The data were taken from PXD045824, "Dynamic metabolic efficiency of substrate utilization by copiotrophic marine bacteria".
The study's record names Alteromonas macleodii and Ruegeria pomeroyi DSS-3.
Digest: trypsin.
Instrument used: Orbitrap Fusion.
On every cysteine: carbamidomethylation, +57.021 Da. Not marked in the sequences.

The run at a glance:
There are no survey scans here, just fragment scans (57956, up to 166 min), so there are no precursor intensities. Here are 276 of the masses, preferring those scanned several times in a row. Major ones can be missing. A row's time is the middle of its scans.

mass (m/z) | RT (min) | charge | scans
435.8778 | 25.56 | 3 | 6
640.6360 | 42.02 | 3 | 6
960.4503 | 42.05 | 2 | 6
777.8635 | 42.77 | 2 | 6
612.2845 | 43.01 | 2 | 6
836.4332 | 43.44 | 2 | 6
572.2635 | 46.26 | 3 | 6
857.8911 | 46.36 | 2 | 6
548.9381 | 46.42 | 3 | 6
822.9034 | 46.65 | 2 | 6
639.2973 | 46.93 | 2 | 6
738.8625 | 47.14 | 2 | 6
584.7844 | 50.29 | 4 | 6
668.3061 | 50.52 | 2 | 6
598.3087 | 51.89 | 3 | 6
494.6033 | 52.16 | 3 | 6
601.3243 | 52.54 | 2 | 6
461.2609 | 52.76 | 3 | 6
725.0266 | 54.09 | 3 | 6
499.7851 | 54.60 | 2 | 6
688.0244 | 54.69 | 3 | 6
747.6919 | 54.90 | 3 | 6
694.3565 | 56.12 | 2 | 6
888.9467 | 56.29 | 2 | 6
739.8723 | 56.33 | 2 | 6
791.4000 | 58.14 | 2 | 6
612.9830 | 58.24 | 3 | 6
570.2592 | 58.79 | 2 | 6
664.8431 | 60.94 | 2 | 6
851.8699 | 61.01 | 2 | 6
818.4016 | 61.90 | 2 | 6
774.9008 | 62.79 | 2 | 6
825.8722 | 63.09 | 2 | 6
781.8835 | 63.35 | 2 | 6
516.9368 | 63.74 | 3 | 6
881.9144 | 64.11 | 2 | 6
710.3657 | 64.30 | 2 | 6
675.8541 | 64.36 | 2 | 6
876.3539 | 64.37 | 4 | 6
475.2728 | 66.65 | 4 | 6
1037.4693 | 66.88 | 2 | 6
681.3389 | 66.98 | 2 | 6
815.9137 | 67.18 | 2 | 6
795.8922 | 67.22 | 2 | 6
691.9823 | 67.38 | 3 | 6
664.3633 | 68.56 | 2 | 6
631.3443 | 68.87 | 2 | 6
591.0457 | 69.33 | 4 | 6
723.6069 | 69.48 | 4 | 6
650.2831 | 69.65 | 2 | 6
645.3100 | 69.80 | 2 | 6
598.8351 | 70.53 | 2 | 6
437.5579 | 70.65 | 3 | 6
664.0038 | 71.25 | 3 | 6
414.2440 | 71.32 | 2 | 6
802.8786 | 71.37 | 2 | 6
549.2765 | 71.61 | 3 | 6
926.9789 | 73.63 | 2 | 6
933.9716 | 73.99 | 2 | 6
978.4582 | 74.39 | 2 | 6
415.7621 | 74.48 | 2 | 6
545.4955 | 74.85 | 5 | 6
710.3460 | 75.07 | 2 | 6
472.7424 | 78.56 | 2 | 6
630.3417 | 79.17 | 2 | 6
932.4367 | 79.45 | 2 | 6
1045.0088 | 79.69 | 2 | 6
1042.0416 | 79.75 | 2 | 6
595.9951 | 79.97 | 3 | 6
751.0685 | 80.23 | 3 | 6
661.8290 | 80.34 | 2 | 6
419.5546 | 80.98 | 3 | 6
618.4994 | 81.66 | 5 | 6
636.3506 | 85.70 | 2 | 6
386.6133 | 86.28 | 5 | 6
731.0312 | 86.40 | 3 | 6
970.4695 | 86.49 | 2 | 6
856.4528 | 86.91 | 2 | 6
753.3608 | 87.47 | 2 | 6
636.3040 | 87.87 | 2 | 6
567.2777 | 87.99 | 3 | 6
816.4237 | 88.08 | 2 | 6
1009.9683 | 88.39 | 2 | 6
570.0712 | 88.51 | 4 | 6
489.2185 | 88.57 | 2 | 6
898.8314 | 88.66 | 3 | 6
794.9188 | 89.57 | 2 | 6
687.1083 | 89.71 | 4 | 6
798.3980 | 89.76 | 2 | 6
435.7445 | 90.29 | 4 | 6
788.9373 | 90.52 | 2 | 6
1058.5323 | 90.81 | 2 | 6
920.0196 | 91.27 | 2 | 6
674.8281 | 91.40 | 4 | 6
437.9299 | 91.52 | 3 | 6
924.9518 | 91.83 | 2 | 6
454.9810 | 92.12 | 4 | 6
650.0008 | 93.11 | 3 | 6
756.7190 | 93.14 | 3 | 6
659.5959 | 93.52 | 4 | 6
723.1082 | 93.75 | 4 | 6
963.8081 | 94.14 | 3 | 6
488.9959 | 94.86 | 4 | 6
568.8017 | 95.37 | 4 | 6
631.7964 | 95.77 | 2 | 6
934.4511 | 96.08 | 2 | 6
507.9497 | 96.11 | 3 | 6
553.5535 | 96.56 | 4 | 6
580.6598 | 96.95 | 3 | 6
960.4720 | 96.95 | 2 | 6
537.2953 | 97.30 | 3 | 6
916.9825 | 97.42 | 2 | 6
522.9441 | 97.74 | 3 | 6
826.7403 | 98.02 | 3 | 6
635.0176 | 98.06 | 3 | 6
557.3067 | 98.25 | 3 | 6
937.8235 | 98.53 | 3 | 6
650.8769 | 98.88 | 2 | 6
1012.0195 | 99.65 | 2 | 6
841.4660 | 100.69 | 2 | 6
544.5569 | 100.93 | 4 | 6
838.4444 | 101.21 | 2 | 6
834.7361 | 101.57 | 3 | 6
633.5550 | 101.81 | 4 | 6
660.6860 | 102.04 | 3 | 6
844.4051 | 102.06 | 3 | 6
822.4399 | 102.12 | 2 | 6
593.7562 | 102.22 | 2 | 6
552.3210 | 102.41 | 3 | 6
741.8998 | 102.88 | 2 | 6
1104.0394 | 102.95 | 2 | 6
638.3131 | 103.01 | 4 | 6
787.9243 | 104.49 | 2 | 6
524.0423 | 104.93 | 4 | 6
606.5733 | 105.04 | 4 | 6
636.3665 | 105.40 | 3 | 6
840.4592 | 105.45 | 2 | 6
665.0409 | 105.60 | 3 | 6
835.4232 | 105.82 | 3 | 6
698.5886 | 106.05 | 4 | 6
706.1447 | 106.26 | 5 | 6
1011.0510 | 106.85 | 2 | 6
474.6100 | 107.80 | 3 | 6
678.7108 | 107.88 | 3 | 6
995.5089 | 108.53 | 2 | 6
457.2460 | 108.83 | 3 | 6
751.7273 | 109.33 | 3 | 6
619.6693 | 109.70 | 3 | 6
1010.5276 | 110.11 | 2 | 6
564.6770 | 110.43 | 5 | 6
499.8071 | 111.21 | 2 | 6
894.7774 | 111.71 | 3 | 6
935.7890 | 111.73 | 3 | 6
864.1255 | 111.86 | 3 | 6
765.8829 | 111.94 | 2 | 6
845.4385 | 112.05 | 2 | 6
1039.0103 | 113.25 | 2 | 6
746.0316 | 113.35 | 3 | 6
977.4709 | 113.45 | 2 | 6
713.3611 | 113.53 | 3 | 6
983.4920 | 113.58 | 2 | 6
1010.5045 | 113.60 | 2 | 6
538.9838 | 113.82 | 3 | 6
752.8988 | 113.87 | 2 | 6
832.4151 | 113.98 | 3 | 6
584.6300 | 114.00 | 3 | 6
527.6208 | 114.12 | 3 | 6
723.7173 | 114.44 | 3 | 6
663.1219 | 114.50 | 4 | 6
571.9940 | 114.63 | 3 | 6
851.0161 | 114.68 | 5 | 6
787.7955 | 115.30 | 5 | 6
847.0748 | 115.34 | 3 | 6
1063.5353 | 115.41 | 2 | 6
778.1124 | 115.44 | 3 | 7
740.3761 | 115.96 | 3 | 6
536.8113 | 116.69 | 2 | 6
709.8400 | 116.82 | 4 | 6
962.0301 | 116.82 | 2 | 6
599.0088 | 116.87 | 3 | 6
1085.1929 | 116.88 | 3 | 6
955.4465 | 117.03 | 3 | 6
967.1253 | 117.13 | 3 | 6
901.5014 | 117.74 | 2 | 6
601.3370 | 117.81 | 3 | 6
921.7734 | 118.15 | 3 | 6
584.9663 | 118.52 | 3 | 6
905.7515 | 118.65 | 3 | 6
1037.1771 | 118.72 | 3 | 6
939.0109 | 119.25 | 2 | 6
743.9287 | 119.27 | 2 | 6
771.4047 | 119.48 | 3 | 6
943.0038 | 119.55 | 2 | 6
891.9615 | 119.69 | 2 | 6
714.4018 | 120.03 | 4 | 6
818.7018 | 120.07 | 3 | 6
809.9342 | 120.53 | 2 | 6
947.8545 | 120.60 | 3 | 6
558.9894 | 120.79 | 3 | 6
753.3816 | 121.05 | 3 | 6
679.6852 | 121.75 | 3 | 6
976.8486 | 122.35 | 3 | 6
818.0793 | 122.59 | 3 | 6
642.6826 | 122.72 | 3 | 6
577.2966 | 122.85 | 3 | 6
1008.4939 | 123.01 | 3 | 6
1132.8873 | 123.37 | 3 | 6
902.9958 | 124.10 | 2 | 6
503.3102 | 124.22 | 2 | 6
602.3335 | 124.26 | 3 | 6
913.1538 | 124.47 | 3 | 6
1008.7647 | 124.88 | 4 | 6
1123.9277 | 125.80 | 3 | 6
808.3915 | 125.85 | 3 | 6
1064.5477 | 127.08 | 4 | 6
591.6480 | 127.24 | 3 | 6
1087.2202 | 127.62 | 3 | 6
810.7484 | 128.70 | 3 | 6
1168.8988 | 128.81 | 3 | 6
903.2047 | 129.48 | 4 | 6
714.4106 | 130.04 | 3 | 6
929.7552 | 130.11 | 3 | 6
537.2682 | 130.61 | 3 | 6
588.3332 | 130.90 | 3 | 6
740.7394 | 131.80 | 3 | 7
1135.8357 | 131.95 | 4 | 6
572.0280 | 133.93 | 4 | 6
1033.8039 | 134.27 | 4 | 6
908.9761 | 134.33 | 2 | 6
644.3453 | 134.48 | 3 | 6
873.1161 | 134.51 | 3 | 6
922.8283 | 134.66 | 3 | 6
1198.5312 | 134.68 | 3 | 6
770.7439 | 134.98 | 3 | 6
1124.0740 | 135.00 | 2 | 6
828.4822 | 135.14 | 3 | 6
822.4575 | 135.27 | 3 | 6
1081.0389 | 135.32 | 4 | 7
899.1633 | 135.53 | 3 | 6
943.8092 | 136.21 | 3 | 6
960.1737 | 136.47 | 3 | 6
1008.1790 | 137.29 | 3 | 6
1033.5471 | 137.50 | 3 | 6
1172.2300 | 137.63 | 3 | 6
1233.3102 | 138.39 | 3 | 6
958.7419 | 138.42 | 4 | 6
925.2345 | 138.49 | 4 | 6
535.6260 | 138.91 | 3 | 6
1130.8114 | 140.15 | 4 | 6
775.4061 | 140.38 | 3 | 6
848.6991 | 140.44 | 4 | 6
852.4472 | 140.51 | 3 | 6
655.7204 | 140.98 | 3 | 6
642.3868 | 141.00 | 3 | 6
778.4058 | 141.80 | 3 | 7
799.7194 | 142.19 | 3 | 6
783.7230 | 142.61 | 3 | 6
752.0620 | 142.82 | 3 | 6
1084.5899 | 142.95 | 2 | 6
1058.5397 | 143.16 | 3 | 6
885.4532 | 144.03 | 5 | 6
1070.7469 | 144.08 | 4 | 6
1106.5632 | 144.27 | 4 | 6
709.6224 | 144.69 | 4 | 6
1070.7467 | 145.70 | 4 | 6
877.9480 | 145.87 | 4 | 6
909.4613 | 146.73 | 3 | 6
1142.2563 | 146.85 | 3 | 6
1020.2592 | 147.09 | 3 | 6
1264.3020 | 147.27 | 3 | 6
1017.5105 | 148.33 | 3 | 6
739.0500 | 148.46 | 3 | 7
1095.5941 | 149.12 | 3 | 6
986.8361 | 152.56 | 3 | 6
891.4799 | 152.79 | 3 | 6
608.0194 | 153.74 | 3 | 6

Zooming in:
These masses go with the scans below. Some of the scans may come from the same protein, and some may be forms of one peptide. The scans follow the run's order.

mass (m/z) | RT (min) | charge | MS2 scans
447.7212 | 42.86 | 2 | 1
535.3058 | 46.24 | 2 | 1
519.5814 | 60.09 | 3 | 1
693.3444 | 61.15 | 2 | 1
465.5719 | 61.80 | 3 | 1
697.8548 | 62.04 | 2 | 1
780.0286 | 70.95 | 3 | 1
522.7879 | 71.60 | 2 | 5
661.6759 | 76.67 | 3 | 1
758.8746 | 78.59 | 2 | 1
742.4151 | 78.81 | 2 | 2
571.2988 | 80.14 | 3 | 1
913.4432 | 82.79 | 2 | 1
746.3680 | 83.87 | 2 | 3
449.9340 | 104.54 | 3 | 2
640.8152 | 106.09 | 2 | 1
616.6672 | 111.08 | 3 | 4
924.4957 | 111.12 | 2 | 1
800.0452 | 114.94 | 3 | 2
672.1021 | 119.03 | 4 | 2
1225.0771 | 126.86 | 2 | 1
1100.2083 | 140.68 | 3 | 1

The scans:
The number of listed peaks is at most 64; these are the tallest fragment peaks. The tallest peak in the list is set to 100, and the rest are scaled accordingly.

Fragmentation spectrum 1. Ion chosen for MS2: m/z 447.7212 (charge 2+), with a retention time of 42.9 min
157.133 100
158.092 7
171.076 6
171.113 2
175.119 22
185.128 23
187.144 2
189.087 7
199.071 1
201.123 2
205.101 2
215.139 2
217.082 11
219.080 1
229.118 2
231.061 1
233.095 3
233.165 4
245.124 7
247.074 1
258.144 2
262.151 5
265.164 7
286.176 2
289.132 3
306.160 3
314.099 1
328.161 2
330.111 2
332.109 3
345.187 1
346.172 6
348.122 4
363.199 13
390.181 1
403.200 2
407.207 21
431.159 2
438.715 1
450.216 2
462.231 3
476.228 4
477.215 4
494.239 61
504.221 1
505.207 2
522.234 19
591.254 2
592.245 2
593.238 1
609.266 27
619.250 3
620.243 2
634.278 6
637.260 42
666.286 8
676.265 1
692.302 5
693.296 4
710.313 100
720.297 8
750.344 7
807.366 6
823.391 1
Annotated peaks: y1 +R = 175.119 | y2 +S = 262.151 | y3 +T = 363.199 | y4 +M = 494.239 | y5 +D = 609.266 | y6 +T = 710.313 | y7 +I = 823.391 | b2 +AI = 185.128 | b3 +T = 286.176 | y1-17 = 158.092 | y2-17 = 245.124 | y3-18 = 345.187 | y3-17 = 346.172 | y4-18 = 476.228 | y4-17 = 477.215 | y5-18 = 591.254 | y5-17 = 592.245 | y6-18 = 692.302 | y7-18^2 = 403.200 | a2 = 157.133 | prec-18^2 = 438.715 | internal TS-18 = 171.076 | internal IT-28 = 187.144 | internal TS = 189.087 | internal TD-18 = 199.071 | internal MT-28 = 205.101 | internal IT = 215.139 | internal TD = 217.082 | internal DM-28 = 219.080 | internal MT = 233.095 | internal DM = 247.074 | internal TDM-18 = 330.111 | internal TDM = 348.122
Best candidate: AITDMTSR (0.99)
Source protein: NADH dehydrogenase I, M subunit (nuoM, Q5LPT5)
Apparently also in the isolation window: SGLDDTMR, charge 2, m/z 447.70; its peaks: b3 = 258.144 | y2 = 306.160 | y3 = 407.207 | y4 = 522.234 | y5 = 637.260 | y6 = 750.344 | y7 = 807.366

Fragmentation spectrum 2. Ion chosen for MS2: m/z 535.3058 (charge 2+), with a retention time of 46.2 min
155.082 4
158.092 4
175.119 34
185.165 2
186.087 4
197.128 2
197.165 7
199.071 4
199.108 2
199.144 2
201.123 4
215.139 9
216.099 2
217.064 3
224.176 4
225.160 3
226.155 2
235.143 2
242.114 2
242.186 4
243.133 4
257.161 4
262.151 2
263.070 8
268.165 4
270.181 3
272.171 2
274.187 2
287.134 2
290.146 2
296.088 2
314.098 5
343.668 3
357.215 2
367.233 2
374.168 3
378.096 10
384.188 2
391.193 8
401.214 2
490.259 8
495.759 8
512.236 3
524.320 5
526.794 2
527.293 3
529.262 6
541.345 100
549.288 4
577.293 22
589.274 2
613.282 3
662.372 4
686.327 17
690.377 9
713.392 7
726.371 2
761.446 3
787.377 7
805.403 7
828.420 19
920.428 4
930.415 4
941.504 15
Annotated peaks: y1 +R = 175.119 | y2 +V = 274.187 | y5 +PGL = 541.345 | y7 +GD = 713.392 | y8 +D = 828.420 | y9 +L = 941.504 | b2 +KL = 242.186 | b3 +D = 357.215 | b5 +GD = 529.262 | y1-17 = 158.092 | y2-17 = 257.161 | y5-17 = 524.320 | b2-18 = 224.176 | b2-17 = 225.160 | b5-17 = 512.236 | prec-17^2 = 526.794 | internal PG = 155.082 | internal PGL = 268.165 | internal GLV = 270.181 | internal PGLV = 367.233 | prec-17^2 iso1 = 527.293
Best candidate: KLDGDPGLVR (0.99)
Source protein: Replication protein, putative (SPOA0303, Q5LKS6)
Apparently also in the isolation window: GGAVTPGMPER, charge 2, m/z 536.26; its peaks: b3 = 186.087 | y3 = 401.214 | y5 = 589.274 | y6 = 686.327 | y7 = 787.377

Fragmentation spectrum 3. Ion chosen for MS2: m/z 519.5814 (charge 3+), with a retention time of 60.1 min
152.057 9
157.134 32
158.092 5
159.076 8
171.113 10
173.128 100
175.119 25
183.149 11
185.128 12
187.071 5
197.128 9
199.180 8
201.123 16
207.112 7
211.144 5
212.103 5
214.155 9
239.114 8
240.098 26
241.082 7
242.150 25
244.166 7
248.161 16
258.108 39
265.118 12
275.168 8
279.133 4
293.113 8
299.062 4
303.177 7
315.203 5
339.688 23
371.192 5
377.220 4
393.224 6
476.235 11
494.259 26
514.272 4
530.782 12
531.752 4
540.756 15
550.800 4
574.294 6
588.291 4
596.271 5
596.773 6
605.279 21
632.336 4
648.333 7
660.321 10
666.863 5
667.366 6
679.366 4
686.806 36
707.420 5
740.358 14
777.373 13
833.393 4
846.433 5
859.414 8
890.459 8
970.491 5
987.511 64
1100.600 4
Annotated peaks: y1 +R = 175.119 | y3 +FA = 393.224 | y4^2 +R = 275.168 | y5^2 +E = 339.688 | y8^2 +TGD = 476.235 | y9^2 +E = 540.756 | y10^2 +E = 605.279 | y11^2 +Y = 686.806 | b2 +AL = 185.128 | y1-17 = 158.092 | y7-17 = 833.393 | y9-18^2 = 531.752 | y10-18^2 = 596.271 | a2 = 157.134 | y10-18^2 iso1 = 596.773
Best candidate: ALYEETGDERFAR (0.99)
Source protein: Replication protein, putative (SPOA0303, Q5LKS6)
Apparently also in the isolation window: SIEQIPIEERDTK, charge 3, m/z 519.94; its peaks: b2 = 201.123 | y2 = 248.161 | y5 = 648.333 | y6 = 777.373 | y7 = 890.459 | y8 = 987.511 | y9 = 1100.600

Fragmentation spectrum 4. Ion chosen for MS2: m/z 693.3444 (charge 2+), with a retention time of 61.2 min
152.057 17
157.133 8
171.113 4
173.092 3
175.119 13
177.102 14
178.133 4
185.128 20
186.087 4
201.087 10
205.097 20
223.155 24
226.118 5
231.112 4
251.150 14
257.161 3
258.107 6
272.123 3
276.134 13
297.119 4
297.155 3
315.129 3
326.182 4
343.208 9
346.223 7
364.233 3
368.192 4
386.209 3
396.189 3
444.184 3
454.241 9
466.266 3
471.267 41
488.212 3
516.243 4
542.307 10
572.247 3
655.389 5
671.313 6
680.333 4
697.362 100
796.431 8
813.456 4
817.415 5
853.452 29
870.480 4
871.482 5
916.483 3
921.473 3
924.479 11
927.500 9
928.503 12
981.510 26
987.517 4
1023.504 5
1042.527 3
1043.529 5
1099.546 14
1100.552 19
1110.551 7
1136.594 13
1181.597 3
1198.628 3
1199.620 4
Annotated peaks: y1 +R = 175.119 | y4 +PQA = 471.267 | y6 +PE = 697.362 | y7 +V = 796.431 | y8 +G = 853.452 | y10 +GA = 981.510 | y11 +E = 1110.551 | y12 +A = 1181.597 | b2 +GF = 205.097 | b3 +A = 276.134 | y4-17 = 454.241 | y6-17 = 680.333 | b5-18 = 444.184 | b7-18 = 572.247 | b8-18 = 671.313 | a2 = 177.102 | internal AE-28 = 173.092 | internal GAG = 186.087 | internal AE = 201.087 | internal PQ = 226.118 | internal AEG = 258.107 | internal PQA = 297.155 | internal EGAG = 315.129
Best candidate: GFAEGAGVPEPQAR (0.99)
Source protein: Replication protein, putative (SPOA0303, Q5LKS6)
Apparently also in the isolation window: LAVGDGGGTLAGAPAR, charge 2, m/z 691.87; its peaks: b2 = 185.128 | y3 = 343.208 | y6 = 542.307 | y7 = 655.389 | y9 = 813.456 | y10 = 870.480 | y11 = 927.500 | y12 = 1042.527 | y13 = 1099.546

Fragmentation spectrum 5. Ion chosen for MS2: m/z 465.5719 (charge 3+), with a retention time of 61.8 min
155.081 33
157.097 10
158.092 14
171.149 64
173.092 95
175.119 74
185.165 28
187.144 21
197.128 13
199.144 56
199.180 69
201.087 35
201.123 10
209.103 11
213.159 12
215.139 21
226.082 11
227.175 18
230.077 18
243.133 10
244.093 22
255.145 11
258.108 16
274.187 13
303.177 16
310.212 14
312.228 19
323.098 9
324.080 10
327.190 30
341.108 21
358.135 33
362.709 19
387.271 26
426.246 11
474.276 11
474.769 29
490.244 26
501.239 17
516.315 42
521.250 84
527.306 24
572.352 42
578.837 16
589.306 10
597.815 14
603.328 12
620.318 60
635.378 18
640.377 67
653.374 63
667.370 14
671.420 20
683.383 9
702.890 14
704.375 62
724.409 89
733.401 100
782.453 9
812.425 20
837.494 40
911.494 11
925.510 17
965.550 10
Annotated peaks: y1 +R = 175.119 | y2 +V = 274.187 | y3 +L = 387.271 | y4 +E = 516.315 | y5 +H = 653.374 | y5^2 = 327.190 | y6 +A = 724.409 | y6^2 = 362.709 | y7 +L = 837.494 | y8 +Q = 965.550 | y10^2 +ND = 597.815 | b2 +AE = 201.087 | y1-17 = 158.092 | y8-18^2 = 474.276 | y8-17^2 = 474.769 | y10-17^2 = 589.306 | a2 = 173.092 | internal NDQ = 358.135
Best candidate: AENDQLAHELVR (0.99)
Source protein: Replication protein, putative (SPOA0303, Q5LKS6)

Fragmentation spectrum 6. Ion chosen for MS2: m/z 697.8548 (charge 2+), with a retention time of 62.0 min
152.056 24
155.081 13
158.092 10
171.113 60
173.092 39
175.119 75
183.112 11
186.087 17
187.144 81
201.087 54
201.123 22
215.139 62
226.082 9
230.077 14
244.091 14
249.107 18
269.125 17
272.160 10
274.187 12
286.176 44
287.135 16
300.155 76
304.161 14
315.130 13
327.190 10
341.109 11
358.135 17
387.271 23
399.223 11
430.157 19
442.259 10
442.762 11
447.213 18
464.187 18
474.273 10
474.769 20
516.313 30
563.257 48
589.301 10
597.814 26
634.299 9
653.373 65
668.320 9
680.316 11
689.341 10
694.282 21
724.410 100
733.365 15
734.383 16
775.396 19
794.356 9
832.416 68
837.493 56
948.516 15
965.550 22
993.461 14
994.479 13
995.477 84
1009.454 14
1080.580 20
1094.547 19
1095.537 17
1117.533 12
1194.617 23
The same neutral mass as scan 5, at another charge and at about the same time. Recurring here: scan 5's y2, y3, y4, y5, y6, y7, y8 and y10^2.
Annotated peaks: y1 +R = 175.119 | y2 +V = 274.187 | y3 +L = 387.271 | y4 +E = 516.313 | y5 +H = 653.373 | y6 +A = 724.410 | y7 +L = 837.493 | y8 +Q = 965.550 | y9 +D = 1080.580 | y10 +N = 1194.617 | y10^2 = 597.814 | b2 +AE = 201.087 | b3 +N = 315.130 | b4 +D = 430.157 | y1-17 = 158.092 | y8-18^2 = 474.273 | y8-17^2 = 474.769 | y10-17^2 = 589.301 | a2 = 173.092 | a3 = 287.135 | prec-17^2 = 689.341 | internal NDQ = 358.135
Best candidate: AENDQLAHELVR (0.99)
Source protein: Replication protein, putative (SPOA0303, Q5LKS6)
Apparently also in the isolation window: VAEVYGGTAIEER, charge 2, m/z 697.35; its peaks: b2 = 171.113 | b3 = 300.155 | y2 = 304.161 | b4 = 399.223 | y7 = 775.396 | y8 = 832.416 | y9 = 995.477 | y10 = 1094.547

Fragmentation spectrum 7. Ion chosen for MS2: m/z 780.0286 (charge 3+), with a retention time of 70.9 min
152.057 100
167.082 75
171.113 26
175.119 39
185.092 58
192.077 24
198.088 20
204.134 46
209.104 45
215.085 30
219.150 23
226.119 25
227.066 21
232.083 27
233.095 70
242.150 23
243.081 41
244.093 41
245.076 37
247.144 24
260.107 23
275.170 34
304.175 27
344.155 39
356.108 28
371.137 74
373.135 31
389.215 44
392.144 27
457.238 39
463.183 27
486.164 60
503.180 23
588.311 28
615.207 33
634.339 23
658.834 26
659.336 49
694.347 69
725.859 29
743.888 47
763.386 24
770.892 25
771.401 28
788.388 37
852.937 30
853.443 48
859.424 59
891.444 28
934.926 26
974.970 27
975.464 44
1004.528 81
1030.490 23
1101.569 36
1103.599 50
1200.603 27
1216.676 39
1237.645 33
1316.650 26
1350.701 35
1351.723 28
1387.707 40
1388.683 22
Annotated peaks: none
Best candidate: none found
Some peaks fit a peptide that may have been co-isolated: EMQDEFAVASQNKAEAAQNAGK, charge 3, m/z 779.70; its peaks: y2 = 204.134 | y3 = 275.170 | y4 = 389.215 | y6 = 588.311 | y8 = 788.388 | y9 = 859.424 | y11 = 1101.569 | y13 = 1316.650

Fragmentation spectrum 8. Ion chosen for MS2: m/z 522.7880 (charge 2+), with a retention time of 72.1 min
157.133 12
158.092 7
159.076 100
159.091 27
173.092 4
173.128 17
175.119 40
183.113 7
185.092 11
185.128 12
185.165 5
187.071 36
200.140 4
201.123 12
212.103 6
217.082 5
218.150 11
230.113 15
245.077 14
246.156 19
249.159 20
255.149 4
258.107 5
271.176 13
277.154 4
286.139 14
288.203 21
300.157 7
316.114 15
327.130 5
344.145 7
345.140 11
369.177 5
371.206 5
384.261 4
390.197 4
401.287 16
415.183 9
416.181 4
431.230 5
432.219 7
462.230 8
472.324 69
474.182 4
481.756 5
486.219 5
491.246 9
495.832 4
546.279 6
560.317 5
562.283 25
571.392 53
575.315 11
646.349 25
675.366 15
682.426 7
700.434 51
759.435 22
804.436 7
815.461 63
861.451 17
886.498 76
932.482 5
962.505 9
Annotated peaks: y1 +R = 175.119 | y2 +L = 288.203 | y3 +I = 401.287 | y4 +A = 472.324 | y5 +V = 571.392 | y6 +E = 700.434 | y7 +D = 815.461 | y8 +A = 886.498 | b2 +SA = 159.076 | b3 +A = 230.113 | b4 +D = 345.140 | b5 +E = 474.182 | y1-17 = 158.092 | y2-17 = 271.176 | y3-17 = 384.261 | y6-18 = 682.426 | b3-18 = 212.103 | b4-18 = 327.130 | internal AI-28 = 157.133 | internal AI = 185.128 | internal DE-28 = 217.082 | internal DE = 245.077 | internal AAD = 258.107 | internal EVA = 300.157 | internal ADE = 316.114 | internal DEV = 344.145 | internal ADEV = 415.183
Best candidate: SAADEVAILR (0.99)
Source protein: Replication protein, putative (SPOA0303, Q5LKS6)
Apparently also in the isolation window: DAVLALSEAR, charge 2, m/z 522.79; its peaks: b2 = 187.071 | y2 = 246.156 | b3 = 286.139 | y4 = 462.230 | y5 = 575.315 | y6 = 646.349 | y7 = 759.435

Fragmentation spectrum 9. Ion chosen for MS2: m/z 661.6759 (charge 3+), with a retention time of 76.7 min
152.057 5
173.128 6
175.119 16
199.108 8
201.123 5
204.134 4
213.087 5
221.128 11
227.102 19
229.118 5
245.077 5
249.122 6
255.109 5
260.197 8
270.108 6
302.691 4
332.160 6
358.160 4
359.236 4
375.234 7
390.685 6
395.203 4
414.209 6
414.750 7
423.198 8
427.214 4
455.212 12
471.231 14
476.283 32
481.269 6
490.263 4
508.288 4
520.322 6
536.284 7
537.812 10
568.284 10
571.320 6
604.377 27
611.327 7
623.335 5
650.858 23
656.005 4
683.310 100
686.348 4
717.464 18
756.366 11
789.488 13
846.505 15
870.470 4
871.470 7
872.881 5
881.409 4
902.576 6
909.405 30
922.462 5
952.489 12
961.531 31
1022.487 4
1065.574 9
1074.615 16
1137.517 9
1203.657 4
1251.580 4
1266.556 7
Annotated peaks: y1 +R = 175.119 | y3 +SI = 375.234 | y4 +T = 476.283 | y5 +K = 604.377 | y5^2 = 302.691 | y6 +L = 717.464 | y6^2 = 359.236 | y7 +E = 846.505 | y8 +D = 961.531 | y8^2 = 481.269 | y9 +L = 1074.615 | y9^2 = 537.812 | y10 +E = 1203.657 | y11^2 +P = 650.858 | y17^3 = 623.335 | b4 = 414.209 | b5 +G = 471.231 | b6 +P = 568.284 | b7 +D = 683.310 | b8^2 +P = 390.685 | b9 +E = 909.405 | b10 +L = 1022.487 | b11 +D = 1137.517 | b12 +E = 1266.556 | y7-18^2 = 414.750 | b2-17 = 255.109 | a9 = 881.409 | prec-17^3 = 656.005 | internal SI-28 = 173.128 | internal PE-28 = 199.108 | internal SI = 201.123 | internal PD = 213.087 | internal PE = 227.102 | internal LD = 229.118 | internal DE = 245.077 | internal GPD = 270.108 | internal ELD = 358.160 | internal DPEL = 455.212
Best candidate: DRAAGPDPELDELKTSIR (0.99)
Source protein: Replication protein, putative (SPOA0303, Q5LKS6)

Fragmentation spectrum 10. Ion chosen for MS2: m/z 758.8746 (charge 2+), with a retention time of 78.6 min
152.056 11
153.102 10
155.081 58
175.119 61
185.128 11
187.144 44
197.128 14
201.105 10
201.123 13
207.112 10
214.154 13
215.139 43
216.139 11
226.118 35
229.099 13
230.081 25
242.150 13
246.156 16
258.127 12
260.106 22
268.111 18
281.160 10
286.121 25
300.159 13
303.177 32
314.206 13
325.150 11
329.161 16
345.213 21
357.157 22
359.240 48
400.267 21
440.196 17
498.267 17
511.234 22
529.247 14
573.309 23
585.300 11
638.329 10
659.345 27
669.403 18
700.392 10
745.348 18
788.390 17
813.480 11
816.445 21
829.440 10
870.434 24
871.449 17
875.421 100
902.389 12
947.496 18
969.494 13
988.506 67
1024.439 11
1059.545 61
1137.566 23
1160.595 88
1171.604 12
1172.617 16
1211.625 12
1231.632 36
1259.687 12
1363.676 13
Annotated peaks: y1 +R = 175.119 | y3 +AL = 359.240 | y6 +NAD = 659.345 | y7 +E = 788.390 | y8 +S = 875.421 | y9 +I = 988.506 | y10 +A = 1059.545 | y11 +T = 1160.595 | y12 +A = 1231.632 | b2 +GP = 155.081 | b3 +M = 286.121 | b4 +A = 357.157 | b6 +TA = 529.247 | b3-18 = 268.111 | b5-18 = 440.196 | b6-18 = 511.234 | a3 = 258.127 | a4 = 329.161 | internal AI = 185.128 | internal PM-28 = 201.105 | internal IS = 201.123 | internal PM = 229.099
Best candidate: GPMATAISENADALR (0.99)
Source protein: Replication protein, putative (SPOA0303, Q5LKS6)

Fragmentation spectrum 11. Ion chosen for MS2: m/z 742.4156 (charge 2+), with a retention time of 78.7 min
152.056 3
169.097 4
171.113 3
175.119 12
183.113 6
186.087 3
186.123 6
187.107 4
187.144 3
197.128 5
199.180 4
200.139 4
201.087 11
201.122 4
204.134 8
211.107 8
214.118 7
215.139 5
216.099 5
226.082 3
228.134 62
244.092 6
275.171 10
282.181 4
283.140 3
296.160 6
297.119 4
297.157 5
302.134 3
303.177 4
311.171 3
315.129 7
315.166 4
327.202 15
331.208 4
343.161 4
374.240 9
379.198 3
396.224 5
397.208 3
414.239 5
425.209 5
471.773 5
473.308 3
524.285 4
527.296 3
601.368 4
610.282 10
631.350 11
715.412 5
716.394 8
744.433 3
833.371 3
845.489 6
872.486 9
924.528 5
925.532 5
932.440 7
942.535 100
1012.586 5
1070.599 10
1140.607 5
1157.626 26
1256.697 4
Annotated peaks: y1 +R = 175.119 | y6 = 631.350 | y7 +I = 744.433 | y8 +T = 845.489 | y9 +P = 942.535 | y9^2 = 471.773 | y10 +Q = 1070.599 | y11 +S = 1157.626 | y12 +V = 1256.697 | b2 +LN = 228.134 | b3 +V = 327.202 | b4 +S = 414.239 | y5-17 = 527.296 | y9-18 = 924.528 | y11-17 = 1140.607 | b2-17 = 211.107 | b4-18 = 396.224 | b4-17 = 397.208 | b5-18 = 524.285 | a2 = 200.139 | internal VS-18 = 169.097 | internal IS-18 = 183.113 | internal NA = 186.087 | internal NV-28 = 186.123 | internal VS = 187.107 | internal TI-28 = 187.144 | internal TI-18 = 197.128 | internal IS = 201.122 | internal NV = 214.118 | internal TI = 215.139 | internal SQ = 216.099 | internal VSQ-18 = 297.157 | internal VSQ = 315.166 | y9-18 iso1 = 925.532
Best candidate: LNVSQPTISNALAR (0.99)
Source protein: LysR family transcriptional regulator (HW564_12805, A0A850LI69)

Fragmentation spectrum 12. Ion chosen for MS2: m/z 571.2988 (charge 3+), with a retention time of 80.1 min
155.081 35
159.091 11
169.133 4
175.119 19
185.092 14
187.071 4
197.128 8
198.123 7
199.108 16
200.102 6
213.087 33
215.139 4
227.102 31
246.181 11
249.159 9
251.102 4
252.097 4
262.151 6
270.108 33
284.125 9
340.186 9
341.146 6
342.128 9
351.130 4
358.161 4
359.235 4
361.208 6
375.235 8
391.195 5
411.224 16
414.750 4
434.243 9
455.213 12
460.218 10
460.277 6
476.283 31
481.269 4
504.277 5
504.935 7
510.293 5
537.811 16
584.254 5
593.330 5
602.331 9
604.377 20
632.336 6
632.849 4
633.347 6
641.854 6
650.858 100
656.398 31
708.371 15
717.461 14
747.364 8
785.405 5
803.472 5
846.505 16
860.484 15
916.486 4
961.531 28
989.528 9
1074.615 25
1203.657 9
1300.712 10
Compared with scan 9, the neutral mass is about 271.13 Da lighter. The peaks in common include that scan's y6^2, y7, y8, y8^2, y9, y9^2, y10 and y11^2. Moved by the same mass: scan 9's b5 to 200.102 (b3 here).
Annotated peaks: y1 +R = 175.119 | y3 +SI = 375.235 | y4 +T = 476.283 | y5 +K = 604.377 | y6 +L = 717.461 | y6^2 = 359.235 | y7 +E = 846.505 | y8 +D = 961.531 | y8^2 = 481.269 | y9 +L = 1074.615 | y9^2 = 537.811 | y10 +E = 1203.657 | y10^2 = 602.331 | y11 +P = 1300.712 | y11^2 = 650.858 | y12^2 +D = 708.371 | y13^3 +P = 504.935 | y14^2 +G = 785.405 | b3 +AAG = 200.102 | y7-18^2 = 414.750 | y10-18^2 = 593.330 | y11-18^2 = 641.854 | internal GP = 155.081 | internal PD-28 = 185.092 | internal PE-28 = 199.108 | internal PD = 213.087 | internal PE = 227.102 | internal GPD = 270.108 | internal PEL = 340.186 | internal AGPD = 341.146 | internal DPE = 342.128 | internal ELD = 358.161 | internal DPEL = 455.213 | internal PELDE = 584.254
Best candidate: AAGPDPELDELKTSIR (0.99)
Source protein: Replication protein, putative (SPOA0303, Q5LKS6)

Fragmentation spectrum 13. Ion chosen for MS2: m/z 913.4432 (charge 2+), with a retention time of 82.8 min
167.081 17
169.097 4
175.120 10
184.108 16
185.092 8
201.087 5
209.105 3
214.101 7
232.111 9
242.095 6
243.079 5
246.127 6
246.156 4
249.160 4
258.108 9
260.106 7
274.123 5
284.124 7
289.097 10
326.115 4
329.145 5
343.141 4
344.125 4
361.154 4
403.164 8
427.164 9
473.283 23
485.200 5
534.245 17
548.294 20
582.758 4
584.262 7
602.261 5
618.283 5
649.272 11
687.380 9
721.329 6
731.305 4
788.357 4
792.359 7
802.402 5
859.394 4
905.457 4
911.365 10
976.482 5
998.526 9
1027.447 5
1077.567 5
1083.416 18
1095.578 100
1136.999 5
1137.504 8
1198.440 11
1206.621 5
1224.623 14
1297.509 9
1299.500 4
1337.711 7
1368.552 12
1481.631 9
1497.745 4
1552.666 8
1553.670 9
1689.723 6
Annotated peaks: y1 +R = 175.120 | y2 +A = 246.156 | y5 +GVA = 473.283 | y7 +VD = 687.380 | y8 +D = 802.402 | y10 +PV = 998.526 | y11 +P = 1095.578 | y11^2 = 548.294 | y12 +E = 1224.623 | y13 +L = 1337.711 | y14 +C = 1497.745 | b2 +AE = 201.087 | b3 +G = 258.108 | b4 +A = 329.145 | b6 +CL = 602.261 | b7 +E = 731.305 | y11-18 = 1077.567 | y12-18 = 1206.621 | internal CL-28 = 246.127 | internal CL = 274.123 | internal GAC = 289.097 | internal CLE = 403.164
Best candidate: AEGACLEPPVDVDGVAAR (0.99)
Source protein: Uncharacterized protein (SPO3511, Q5LMQ2)
Apparently also in the isolation window: QMTTPADSNVHALAVDGDFDDCQAR, charge 3, m/z 912.07; its peaks: b2 = 260.106 | b3 = 361.154 | y4 = 534.245 | y5 = 649.272 | y7 = 911.365 | y9 = 1083.416 | y10 = 1198.440 | y11 = 1297.509 | y12 = 1368.552 | y13 = 1481.631 | y14 = 1552.666 | y15 = 1689.723

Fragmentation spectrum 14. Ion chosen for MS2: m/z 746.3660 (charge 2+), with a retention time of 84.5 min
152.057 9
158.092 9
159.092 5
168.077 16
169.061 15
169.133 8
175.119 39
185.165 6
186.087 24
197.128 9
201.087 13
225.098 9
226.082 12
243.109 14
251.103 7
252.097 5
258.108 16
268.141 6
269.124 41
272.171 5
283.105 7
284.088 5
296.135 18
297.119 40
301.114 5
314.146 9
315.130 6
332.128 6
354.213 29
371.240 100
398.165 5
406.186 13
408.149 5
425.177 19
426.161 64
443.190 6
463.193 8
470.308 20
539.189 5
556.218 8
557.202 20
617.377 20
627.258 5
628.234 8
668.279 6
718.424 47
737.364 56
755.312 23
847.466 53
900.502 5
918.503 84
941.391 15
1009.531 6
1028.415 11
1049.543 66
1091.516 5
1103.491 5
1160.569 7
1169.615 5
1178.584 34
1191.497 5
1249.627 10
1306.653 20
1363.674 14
Annotated peaks: y1 +R = 175.119 | y3 +PV = 371.240 | y4 +V = 470.308 | y5 +F = 617.377 | y6 +T = 718.424 | y7 +E = 847.466 | y8 +A = 918.503 | y9 +M = 1049.543 | y10 +E = 1178.584 | y11 +A = 1249.627 | y12 +G = 1306.653 | y13 +G = 1363.674 | b2 +QG = 186.087 | b3 +G = 243.109 | b4 +A = 314.146 | b5 +E = 443.190 | y3-17 = 354.213 | y8-18 = 900.502 | y10-18 = 1160.569 | b2-18 = 168.077 | b2-17 = 169.061 | b3-18 = 225.098 | b3-17 = 226.082 | b4-18 = 296.135 | b4-17 = 297.119 | b5-18 = 425.177 | b5-17 = 426.161 | b6-18 = 556.218 | b6-17 = 557.202 | b7-18 = 627.258 | b7-17 = 628.234 | b11-18 = 1103.491 | a2 = 158.092 | prec-18^2 = 737.364 | internal VP-28 = 169.133 | internal VP = 197.128 | internal AE = 201.087 | internal GAE = 258.108 | internal GGAE = 315.130 | internal AEM = 332.128
Best candidate: QGGAEMAETFVPVR (0.99)
Source protein: Uncharacterized protein (SPO3511, Q5LMQ2)

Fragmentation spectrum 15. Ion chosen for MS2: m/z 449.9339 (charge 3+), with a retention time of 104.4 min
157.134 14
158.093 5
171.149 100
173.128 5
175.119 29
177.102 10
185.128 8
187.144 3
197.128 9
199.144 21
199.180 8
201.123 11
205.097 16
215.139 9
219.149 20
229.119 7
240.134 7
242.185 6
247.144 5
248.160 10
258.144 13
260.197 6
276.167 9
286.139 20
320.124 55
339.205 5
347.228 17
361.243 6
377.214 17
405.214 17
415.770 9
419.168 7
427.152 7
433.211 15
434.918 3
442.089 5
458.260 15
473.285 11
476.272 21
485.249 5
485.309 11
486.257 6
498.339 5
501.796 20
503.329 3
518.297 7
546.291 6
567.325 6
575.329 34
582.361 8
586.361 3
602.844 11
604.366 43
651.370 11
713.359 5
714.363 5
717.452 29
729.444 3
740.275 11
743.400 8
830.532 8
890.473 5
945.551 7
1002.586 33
Annotated peaks: y2 +LK = 260.197 | y3 +S = 347.228 | y4 +E = 476.272 | y5 +K = 604.366 | y6 +I = 717.452 | y7 +L = 830.532 | y7^2 = 415.770 | y8 +D = 945.551 | y8^2 = 473.285 | y9 +G = 1002.586 | y9^2 = 501.796 | y10^2 +F = 575.329 | b2 +VV = 199.144 | y2-18 = 242.185 | y4-18 = 458.260 | y5-18 = 586.361 | a2 = 171.149 | internal SL-28 = 173.128 | internal FG-28 = 177.102 | internal SL = 201.123 | internal FG = 205.097 | internal VF-28 = 219.149 | internal DL = 229.119 | internal KE-18 = 240.134 | internal VF = 247.144 | internal KE = 258.144 | internal GDL = 286.139 | internal FGD = 320.124 | internal FGDL = 433.211
Best candidate: VVFGDLIKESLK (0.99)
Source protein: NADH dehydrogenase I, M subunit (nuoM, Q5LPT5)

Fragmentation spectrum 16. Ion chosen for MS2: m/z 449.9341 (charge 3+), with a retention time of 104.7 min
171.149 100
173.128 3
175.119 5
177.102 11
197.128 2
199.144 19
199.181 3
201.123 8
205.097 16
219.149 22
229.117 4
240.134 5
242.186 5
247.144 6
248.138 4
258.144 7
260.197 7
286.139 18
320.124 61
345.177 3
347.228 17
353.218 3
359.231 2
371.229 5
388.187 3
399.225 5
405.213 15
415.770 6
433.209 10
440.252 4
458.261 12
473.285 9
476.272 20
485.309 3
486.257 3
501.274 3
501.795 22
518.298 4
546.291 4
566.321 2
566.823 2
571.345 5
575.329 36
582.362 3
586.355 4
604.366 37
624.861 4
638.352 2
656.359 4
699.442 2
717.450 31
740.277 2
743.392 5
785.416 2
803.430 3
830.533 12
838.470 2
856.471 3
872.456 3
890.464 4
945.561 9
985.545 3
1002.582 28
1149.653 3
The same precursor as scan 15 and at about the same time. Shared peaks include that scan's y6, y7, y7^2, y8, y8^2, y9, y9^2 and y10^2.
Annotated peaks: y2 +LK = 260.197 | y3 +S = 347.228 | y4 +E = 476.272 | y5 +K = 604.366 | y6 +I = 717.450 | y6^2 = 359.231 | y7 +L = 830.533 | y7^2 = 415.770 | y8 +D = 945.561 | y8^2 = 473.285 | y9 +G = 1002.582 | y9^2 = 501.795 | y10 +F = 1149.653 | y10^2 = 575.329 | y11^2 +V = 624.861 | b2 +VV = 199.144 | y2-18 = 242.186 | y4-18 = 458.261 | y5-18 = 586.355 | y6-18 = 699.442 | y10-18^2 = 566.321 | a2 = 171.149 | internal SL-28 = 173.128 | internal FG-28 = 177.102 | internal SL = 201.123 | internal FG = 205.097 | internal VF-28 = 219.149 | internal DL = 229.117 | internal KE-18 = 240.134 | internal VF = 247.144 | internal KE = 258.144 | internal GDL = 286.139 | internal FGD = 320.124 | internal KES = 345.177 | internal IKE-18 = 353.218 | internal IKE = 371.229 | internal GDLI = 399.225 | internal FGDL = 433.209 | y10-18^2 iso1 = 566.823
Best candidate: VVFGDLIKESLK (0.99)
Source protein: NADH dehydrogenase I, M subunit (nuoM, Q5LPT5)

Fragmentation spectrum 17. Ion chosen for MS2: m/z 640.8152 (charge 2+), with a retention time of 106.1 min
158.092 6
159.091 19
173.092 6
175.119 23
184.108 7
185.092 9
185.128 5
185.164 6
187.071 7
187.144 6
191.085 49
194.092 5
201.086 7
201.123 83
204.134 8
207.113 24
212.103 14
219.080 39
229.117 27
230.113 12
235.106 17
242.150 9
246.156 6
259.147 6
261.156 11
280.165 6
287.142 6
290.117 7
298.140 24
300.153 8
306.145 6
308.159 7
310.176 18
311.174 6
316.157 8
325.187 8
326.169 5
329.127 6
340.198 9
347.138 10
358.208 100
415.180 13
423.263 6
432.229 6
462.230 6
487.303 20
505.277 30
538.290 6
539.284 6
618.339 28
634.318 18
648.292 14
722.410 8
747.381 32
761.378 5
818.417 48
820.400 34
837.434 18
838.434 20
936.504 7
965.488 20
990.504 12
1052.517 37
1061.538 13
Annotated peaks: y1 +R = 175.119 | y2 +A = 246.156 | y5 +GAL = 487.303 | y6 +M = 618.339 | y7 +E = 747.381 | y8 +A = 818.417 | y9 +F = 965.488 | y10 +S = 1052.517 | b2 +DI = 229.117 | y1-17 = 158.092 | b3-18 = 298.140 | a2 = 201.123 | internal GAL = 242.150 | internal SFA = 306.145
Best candidate: DISFAEMGALAR (0.90)
Source protein: Replication protein, putative (SPOA0303, Q5LKS6)
Apparently also in the isolation window: SMAGLWEFPGGK, charge 2, m/z 640.31; its peaks: y2 = 204.134 | b2 = 219.080 | y3 = 261.156 | b3 = 290.117 | b4 = 347.138 | y4 = 358.208 | y5 = 505.277 | y6 = 634.318 | y7 = 820.400 | y9 = 990.504 | y10 = 1061.538

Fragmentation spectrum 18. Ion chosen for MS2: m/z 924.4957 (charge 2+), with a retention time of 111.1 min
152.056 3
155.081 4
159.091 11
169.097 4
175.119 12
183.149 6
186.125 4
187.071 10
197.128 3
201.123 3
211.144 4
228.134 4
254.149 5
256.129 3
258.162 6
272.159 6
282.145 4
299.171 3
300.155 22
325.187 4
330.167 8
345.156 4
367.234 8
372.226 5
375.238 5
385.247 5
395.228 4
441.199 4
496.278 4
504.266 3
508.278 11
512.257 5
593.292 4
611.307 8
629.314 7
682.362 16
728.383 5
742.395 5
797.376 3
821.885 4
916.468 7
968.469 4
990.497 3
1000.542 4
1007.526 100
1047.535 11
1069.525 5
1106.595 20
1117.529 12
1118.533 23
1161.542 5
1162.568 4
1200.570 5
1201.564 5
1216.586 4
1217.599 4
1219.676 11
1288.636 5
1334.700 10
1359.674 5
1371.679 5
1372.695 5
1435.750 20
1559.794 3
Annotated peaks: y1 +R = 175.119 | y4 +HAE = 512.257 | y6 +AV = 682.362 | y9 +PLD = 1007.526 | y9^2 = 504.266 | y10 +V = 1106.595 | y11 +L = 1219.676 | y12 +D = 1334.700 | y13 +T = 1435.750 | b2 +EG = 187.071 | b3 +L = 300.155 | b6 +ITD = 629.314 | b7 +L = 742.395 | y9-17 = 990.497 | b3-18 = 282.145 | b4-18 = 395.228 | b5-18 = 496.278 | b6-18 = 611.307 | a3 = 272.159 | internal PL-28 = 183.149 | internal VP = 197.128 | internal PL = 211.144 | internal ITD = 330.167 | internal GLIT = 385.247
Best candidate: EGLITDLVPLDAVHAER (0.99)
Source protein: Replication protein, putative (SPOA0303, Q5LKS6)

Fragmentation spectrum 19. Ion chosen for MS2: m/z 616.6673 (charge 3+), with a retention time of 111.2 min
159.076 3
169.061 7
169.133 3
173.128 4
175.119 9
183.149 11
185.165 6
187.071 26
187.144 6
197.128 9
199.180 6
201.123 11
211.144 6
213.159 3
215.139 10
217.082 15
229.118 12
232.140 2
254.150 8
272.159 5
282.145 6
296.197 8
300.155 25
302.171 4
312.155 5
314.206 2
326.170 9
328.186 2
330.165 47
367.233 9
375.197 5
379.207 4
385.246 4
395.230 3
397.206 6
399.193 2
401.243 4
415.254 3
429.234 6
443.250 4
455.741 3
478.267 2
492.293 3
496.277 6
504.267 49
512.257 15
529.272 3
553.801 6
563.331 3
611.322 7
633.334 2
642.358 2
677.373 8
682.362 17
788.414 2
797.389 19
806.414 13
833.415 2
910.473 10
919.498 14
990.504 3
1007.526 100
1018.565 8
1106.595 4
The same neutral mass as scan 18, in a different charge state and at about the same time. Recurring here: scan 18's b2, b3, y1, y4, y6, y9, y9^2 and y10.
Annotated peaks: y1 +R = 175.119 | y3 +AE = 375.197 | y4 +H = 512.257 | y5 +V = 611.322 | y6 +A = 682.362 | y7 +D = 797.389 | y8 +L = 910.473 | y8^2 = 455.741 | y9 +P = 1007.526 | y9^2 = 504.267 | y10 +V = 1106.595 | y10^2 = 553.801 | b2 +EG = 187.071 | b3 +L = 300.155 | y9-17 = 990.504 | b2-18 = 169.061 | b3-18 = 282.145 | b4-18 = 395.230 | b5-18 = 496.277 | a2 = 159.076 | a3 = 272.159 | internal VP-28 = 169.133 | internal PL-28 = 183.149 | internal LV-28 = 185.165 | internal IT-28 = 187.144 | internal VP = 197.128 | internal DL-28 = 201.123 | internal PL = 211.144 | internal LV = 213.159 | internal IT = 215.139 | internal TD = 217.082 | internal DL = 229.118 | internal ITD-18 = 312.155 | internal PLD = 326.170 | internal DLV = 328.186 | internal ITD = 330.165 | internal AVHA = 379.207 | internal GLIT = 385.246 | internal PLDA = 397.206 | internal TDLV = 429.234 | internal LITD = 443.250 | internal PLDAVH = 633.334
Best candidate: EGLITDLVPLDAVHAER (0.99)
Source protein: Replication protein, putative (SPOA0303, Q5LKS6)

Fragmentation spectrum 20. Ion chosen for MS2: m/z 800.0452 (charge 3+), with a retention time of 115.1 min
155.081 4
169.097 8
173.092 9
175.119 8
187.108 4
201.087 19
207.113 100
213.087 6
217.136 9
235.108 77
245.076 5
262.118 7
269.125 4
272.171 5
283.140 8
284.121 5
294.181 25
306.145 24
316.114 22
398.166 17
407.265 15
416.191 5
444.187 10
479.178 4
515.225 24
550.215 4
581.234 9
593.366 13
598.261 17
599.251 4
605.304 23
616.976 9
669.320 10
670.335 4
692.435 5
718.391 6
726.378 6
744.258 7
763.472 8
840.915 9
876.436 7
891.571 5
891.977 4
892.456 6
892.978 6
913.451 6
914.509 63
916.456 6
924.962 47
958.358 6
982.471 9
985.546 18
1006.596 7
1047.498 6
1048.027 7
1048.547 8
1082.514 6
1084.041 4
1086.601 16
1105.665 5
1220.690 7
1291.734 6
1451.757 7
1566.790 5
Annotated peaks: y2 +FK = 294.181 | y3 +L = 407.265 | y5 +SV = 593.366 | y6 +V = 692.435 | y7 +A = 763.472 | y8 +K = 891.571 | y9 +D = 1006.596 | y10 +V = 1105.665 | y11 +D = 1220.690 | y12 +A = 1291.734 | y13 +C = 1451.757 | y13^2 = 726.378 | y14 +D = 1566.790 | y15^2 +N = 840.915 | y16^2 +A = 876.436 | y17^2 +P = 924.962 | y18^2 +D = 982.471 | y20^2 +AE = 1082.514 | b2 +AY = 235.108 | b3 +A = 306.145 | b5 +ED = 550.215 | y17-17^2 = 916.456 | a2 = 207.113 | internal PA = 169.097 | internal AE-28 = 173.092 | internal VS = 187.108 | internal AE = 201.087 | internal DP = 213.087 | internal ED = 245.076 | internal PAN = 283.140 | internal AED = 316.114 | internal DPAN = 398.166 | internal YAED = 479.178
Best candidate: AYAEDPANDCADVDKAVSVLFK (0.99)
Source protein: Replication protein, putative (SPOA0303, Q5LKS6)

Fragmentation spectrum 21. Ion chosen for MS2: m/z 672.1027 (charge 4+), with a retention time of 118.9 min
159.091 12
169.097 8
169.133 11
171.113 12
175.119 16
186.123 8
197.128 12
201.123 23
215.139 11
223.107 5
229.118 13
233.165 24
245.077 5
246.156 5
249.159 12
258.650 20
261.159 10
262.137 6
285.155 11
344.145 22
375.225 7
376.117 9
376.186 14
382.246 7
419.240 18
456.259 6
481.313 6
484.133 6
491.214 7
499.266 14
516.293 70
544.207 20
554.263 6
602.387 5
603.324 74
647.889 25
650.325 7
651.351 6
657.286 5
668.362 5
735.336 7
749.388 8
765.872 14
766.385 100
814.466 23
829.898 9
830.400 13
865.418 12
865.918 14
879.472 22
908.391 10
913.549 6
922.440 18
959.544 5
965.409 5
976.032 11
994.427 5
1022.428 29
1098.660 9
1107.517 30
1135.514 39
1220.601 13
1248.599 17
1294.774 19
Annotated peaks: y2 +DK = 262.137 | y3 +L = 375.225 | y5 +KV = 602.387 | y7 +PD = 814.466 | y10 +GKV = 1098.660 | y12 +PV = 1294.774 | y12^2 = 647.889 | y18^2 = 976.032 | b2 +IF = 261.159 | b3 +D = 376.186 | b6 +IDM = 735.336 | a2 = 233.165
Best candidate: IFDIDMPAMEDIPVGKVPDKVLDK (0.90)
Source protein: Replication protein, putative (SPOA0303, Q5LKS6)

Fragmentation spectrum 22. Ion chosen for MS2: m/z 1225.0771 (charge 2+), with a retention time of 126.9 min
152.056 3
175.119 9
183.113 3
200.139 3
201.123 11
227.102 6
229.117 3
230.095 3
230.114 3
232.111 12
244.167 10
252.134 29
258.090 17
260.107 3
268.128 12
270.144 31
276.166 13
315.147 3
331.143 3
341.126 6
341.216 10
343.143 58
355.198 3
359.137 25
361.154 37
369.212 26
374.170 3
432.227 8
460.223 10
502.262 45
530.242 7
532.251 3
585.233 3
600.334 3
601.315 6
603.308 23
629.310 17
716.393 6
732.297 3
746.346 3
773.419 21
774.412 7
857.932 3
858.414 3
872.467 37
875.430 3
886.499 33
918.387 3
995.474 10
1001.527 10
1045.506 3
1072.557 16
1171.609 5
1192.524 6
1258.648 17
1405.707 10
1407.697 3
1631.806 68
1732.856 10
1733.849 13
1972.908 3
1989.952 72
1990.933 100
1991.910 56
Annotated peaks: y1 +R = 175.119 | y2 +T = 276.166 | y4 +PE = 502.262 | y5 +T = 603.308 | y6 +L = 716.393 | y7 +G = 773.419 | y8 +L = 886.499 | y9 +D = 1001.527 | y10 +A = 1072.557 | y11 +W = 1258.648 | y12 +F = 1405.707 | y14 +PE = 1631.806 | y15 +T = 1732.856 | y17 +PC = 1989.952 | y17^2 = 995.474 | b2 +VT = 201.123 | b3 +C = 361.154 | b4 +V = 460.223 | y15-18^2 = 857.932 | y15-17^2 = 858.414 | y17-17 = 1972.908 | b2-18 = 183.113 | b3-18 = 343.143 | a4 = 432.227 | internal PE = 227.102 | internal DL = 229.117 | internal PC-28 = 230.095 | internal CV-28 = 232.111 | internal PC = 258.090 | internal CV = 260.107 | internal PCT-18 = 341.126 | internal PCT = 359.137 | internal GLTP = 369.212 | internal PEF = 374.170 | internal PCTPE = 585.233 | internal PCTPEF = 732.297 | y15 iso1 = 1733.849
Best candidate: VTCVPCTPEFWADLGLTPETR (0.99)
Source protein: Uncharacterized protein (SPO3511, Q5LMQ2)

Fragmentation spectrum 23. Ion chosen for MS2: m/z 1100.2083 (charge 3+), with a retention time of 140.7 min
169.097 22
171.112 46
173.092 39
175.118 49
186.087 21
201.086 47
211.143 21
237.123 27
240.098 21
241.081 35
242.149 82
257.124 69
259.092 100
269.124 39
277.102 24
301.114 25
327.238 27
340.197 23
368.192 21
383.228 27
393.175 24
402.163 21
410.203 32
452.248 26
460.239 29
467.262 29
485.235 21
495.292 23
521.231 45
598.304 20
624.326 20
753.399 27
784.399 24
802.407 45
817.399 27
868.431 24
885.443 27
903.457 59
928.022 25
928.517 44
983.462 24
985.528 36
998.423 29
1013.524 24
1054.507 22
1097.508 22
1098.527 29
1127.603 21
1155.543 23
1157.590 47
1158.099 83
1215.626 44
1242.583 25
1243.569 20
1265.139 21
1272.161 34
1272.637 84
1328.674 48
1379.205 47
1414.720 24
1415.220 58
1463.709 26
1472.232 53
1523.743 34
Annotated peaks: none
Best candidate: unassigned

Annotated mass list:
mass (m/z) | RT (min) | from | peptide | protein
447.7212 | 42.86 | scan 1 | AITDMTSR | nuoM
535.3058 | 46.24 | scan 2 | KLDGDPGLVR | Replication protein, putative (Q5LKS6)
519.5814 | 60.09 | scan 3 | ALYEETGDERFAR | Replication protein, putative (Q5LKS6)
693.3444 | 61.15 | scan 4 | GFAEGAGVPEPQAR | Replication protein, putative (Q5LKS6)
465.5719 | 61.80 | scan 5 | AENDQLAHELVR | Replication protein, putative (Q5LKS6)
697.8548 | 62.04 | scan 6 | AENDQLAHELVR | Replication protein, putative (Q5LKS6)
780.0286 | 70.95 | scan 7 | unassigned | -
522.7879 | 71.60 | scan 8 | SAADEVAILR | Replication protein, putative (Q5LKS6)
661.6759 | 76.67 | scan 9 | DRAAGPDPELDELKTSIR | Replication protein, putative (Q5LKS6)
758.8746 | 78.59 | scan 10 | GPMATAISENADALR | Replication protein, putative (Q5LKS6)
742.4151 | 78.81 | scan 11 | LNVSQPTISNALAR | LysR family transcriptional regulator (A0A850LI69)
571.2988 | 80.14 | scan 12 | AAGPDPELDELKTSIR | Replication protein, putative (Q5LKS6)
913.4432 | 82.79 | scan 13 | AEGACLEPPVDVDGVAAR | Uncharacterized protein (Q5LMQ2)
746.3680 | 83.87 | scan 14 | QGGAEMAETFVPVR | Uncharacterized protein (Q5LMQ2)
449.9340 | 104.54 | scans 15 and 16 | VVFGDLIKESLK | nuoM
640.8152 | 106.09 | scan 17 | DISFAEMGALAR | Replication protein, putative (Q5LKS6)
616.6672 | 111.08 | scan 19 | EGLITDLVPLDAVHAER | Replication protein, putative (Q5LKS6)
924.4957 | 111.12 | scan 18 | EGLITDLVPLDAVHAER | Replication protein, putative (Q5LKS6)
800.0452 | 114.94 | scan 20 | AYAEDPANDCADVDKAVSVLFK | Replication protein, putative (Q5LKS6)
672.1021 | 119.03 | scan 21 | IFDIDMPAMEDIPVGKVPDKVLDK | Replication protein, putative (Q5LKS6)
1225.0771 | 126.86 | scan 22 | VTCVPCTPEFWADLGLTPETR | Uncharacterized protein (Q5LMQ2)
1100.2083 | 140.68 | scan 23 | unassigned | -

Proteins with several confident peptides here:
- Scans 1, 15 and 16: 2 peptides of NADH dehydrogenase I, M subunit (nuoM, Q5LPT5). These scans cover residues 441-460 of its 513 residues.
- Scans 2, 3, 4, 5, 6, 8, 9, 10, 12, 17, 18, 19, 20 and 21: 12 peptides of Replication protein, putative (SPOA0303, Q5LKS6). These scans cover residues 7-30, 34-48, 59-70, 74-90, 94-111, 143-155, 182-215, 256-265 and 278-301 of its 365 residues.
- Scans 13, 14 and 22: 3 peptides of Uncharacterized protein (SPO3511, Q5LMQ2). These scans cover residues 54-74, 198-211 and 282-299 of its 308 residues.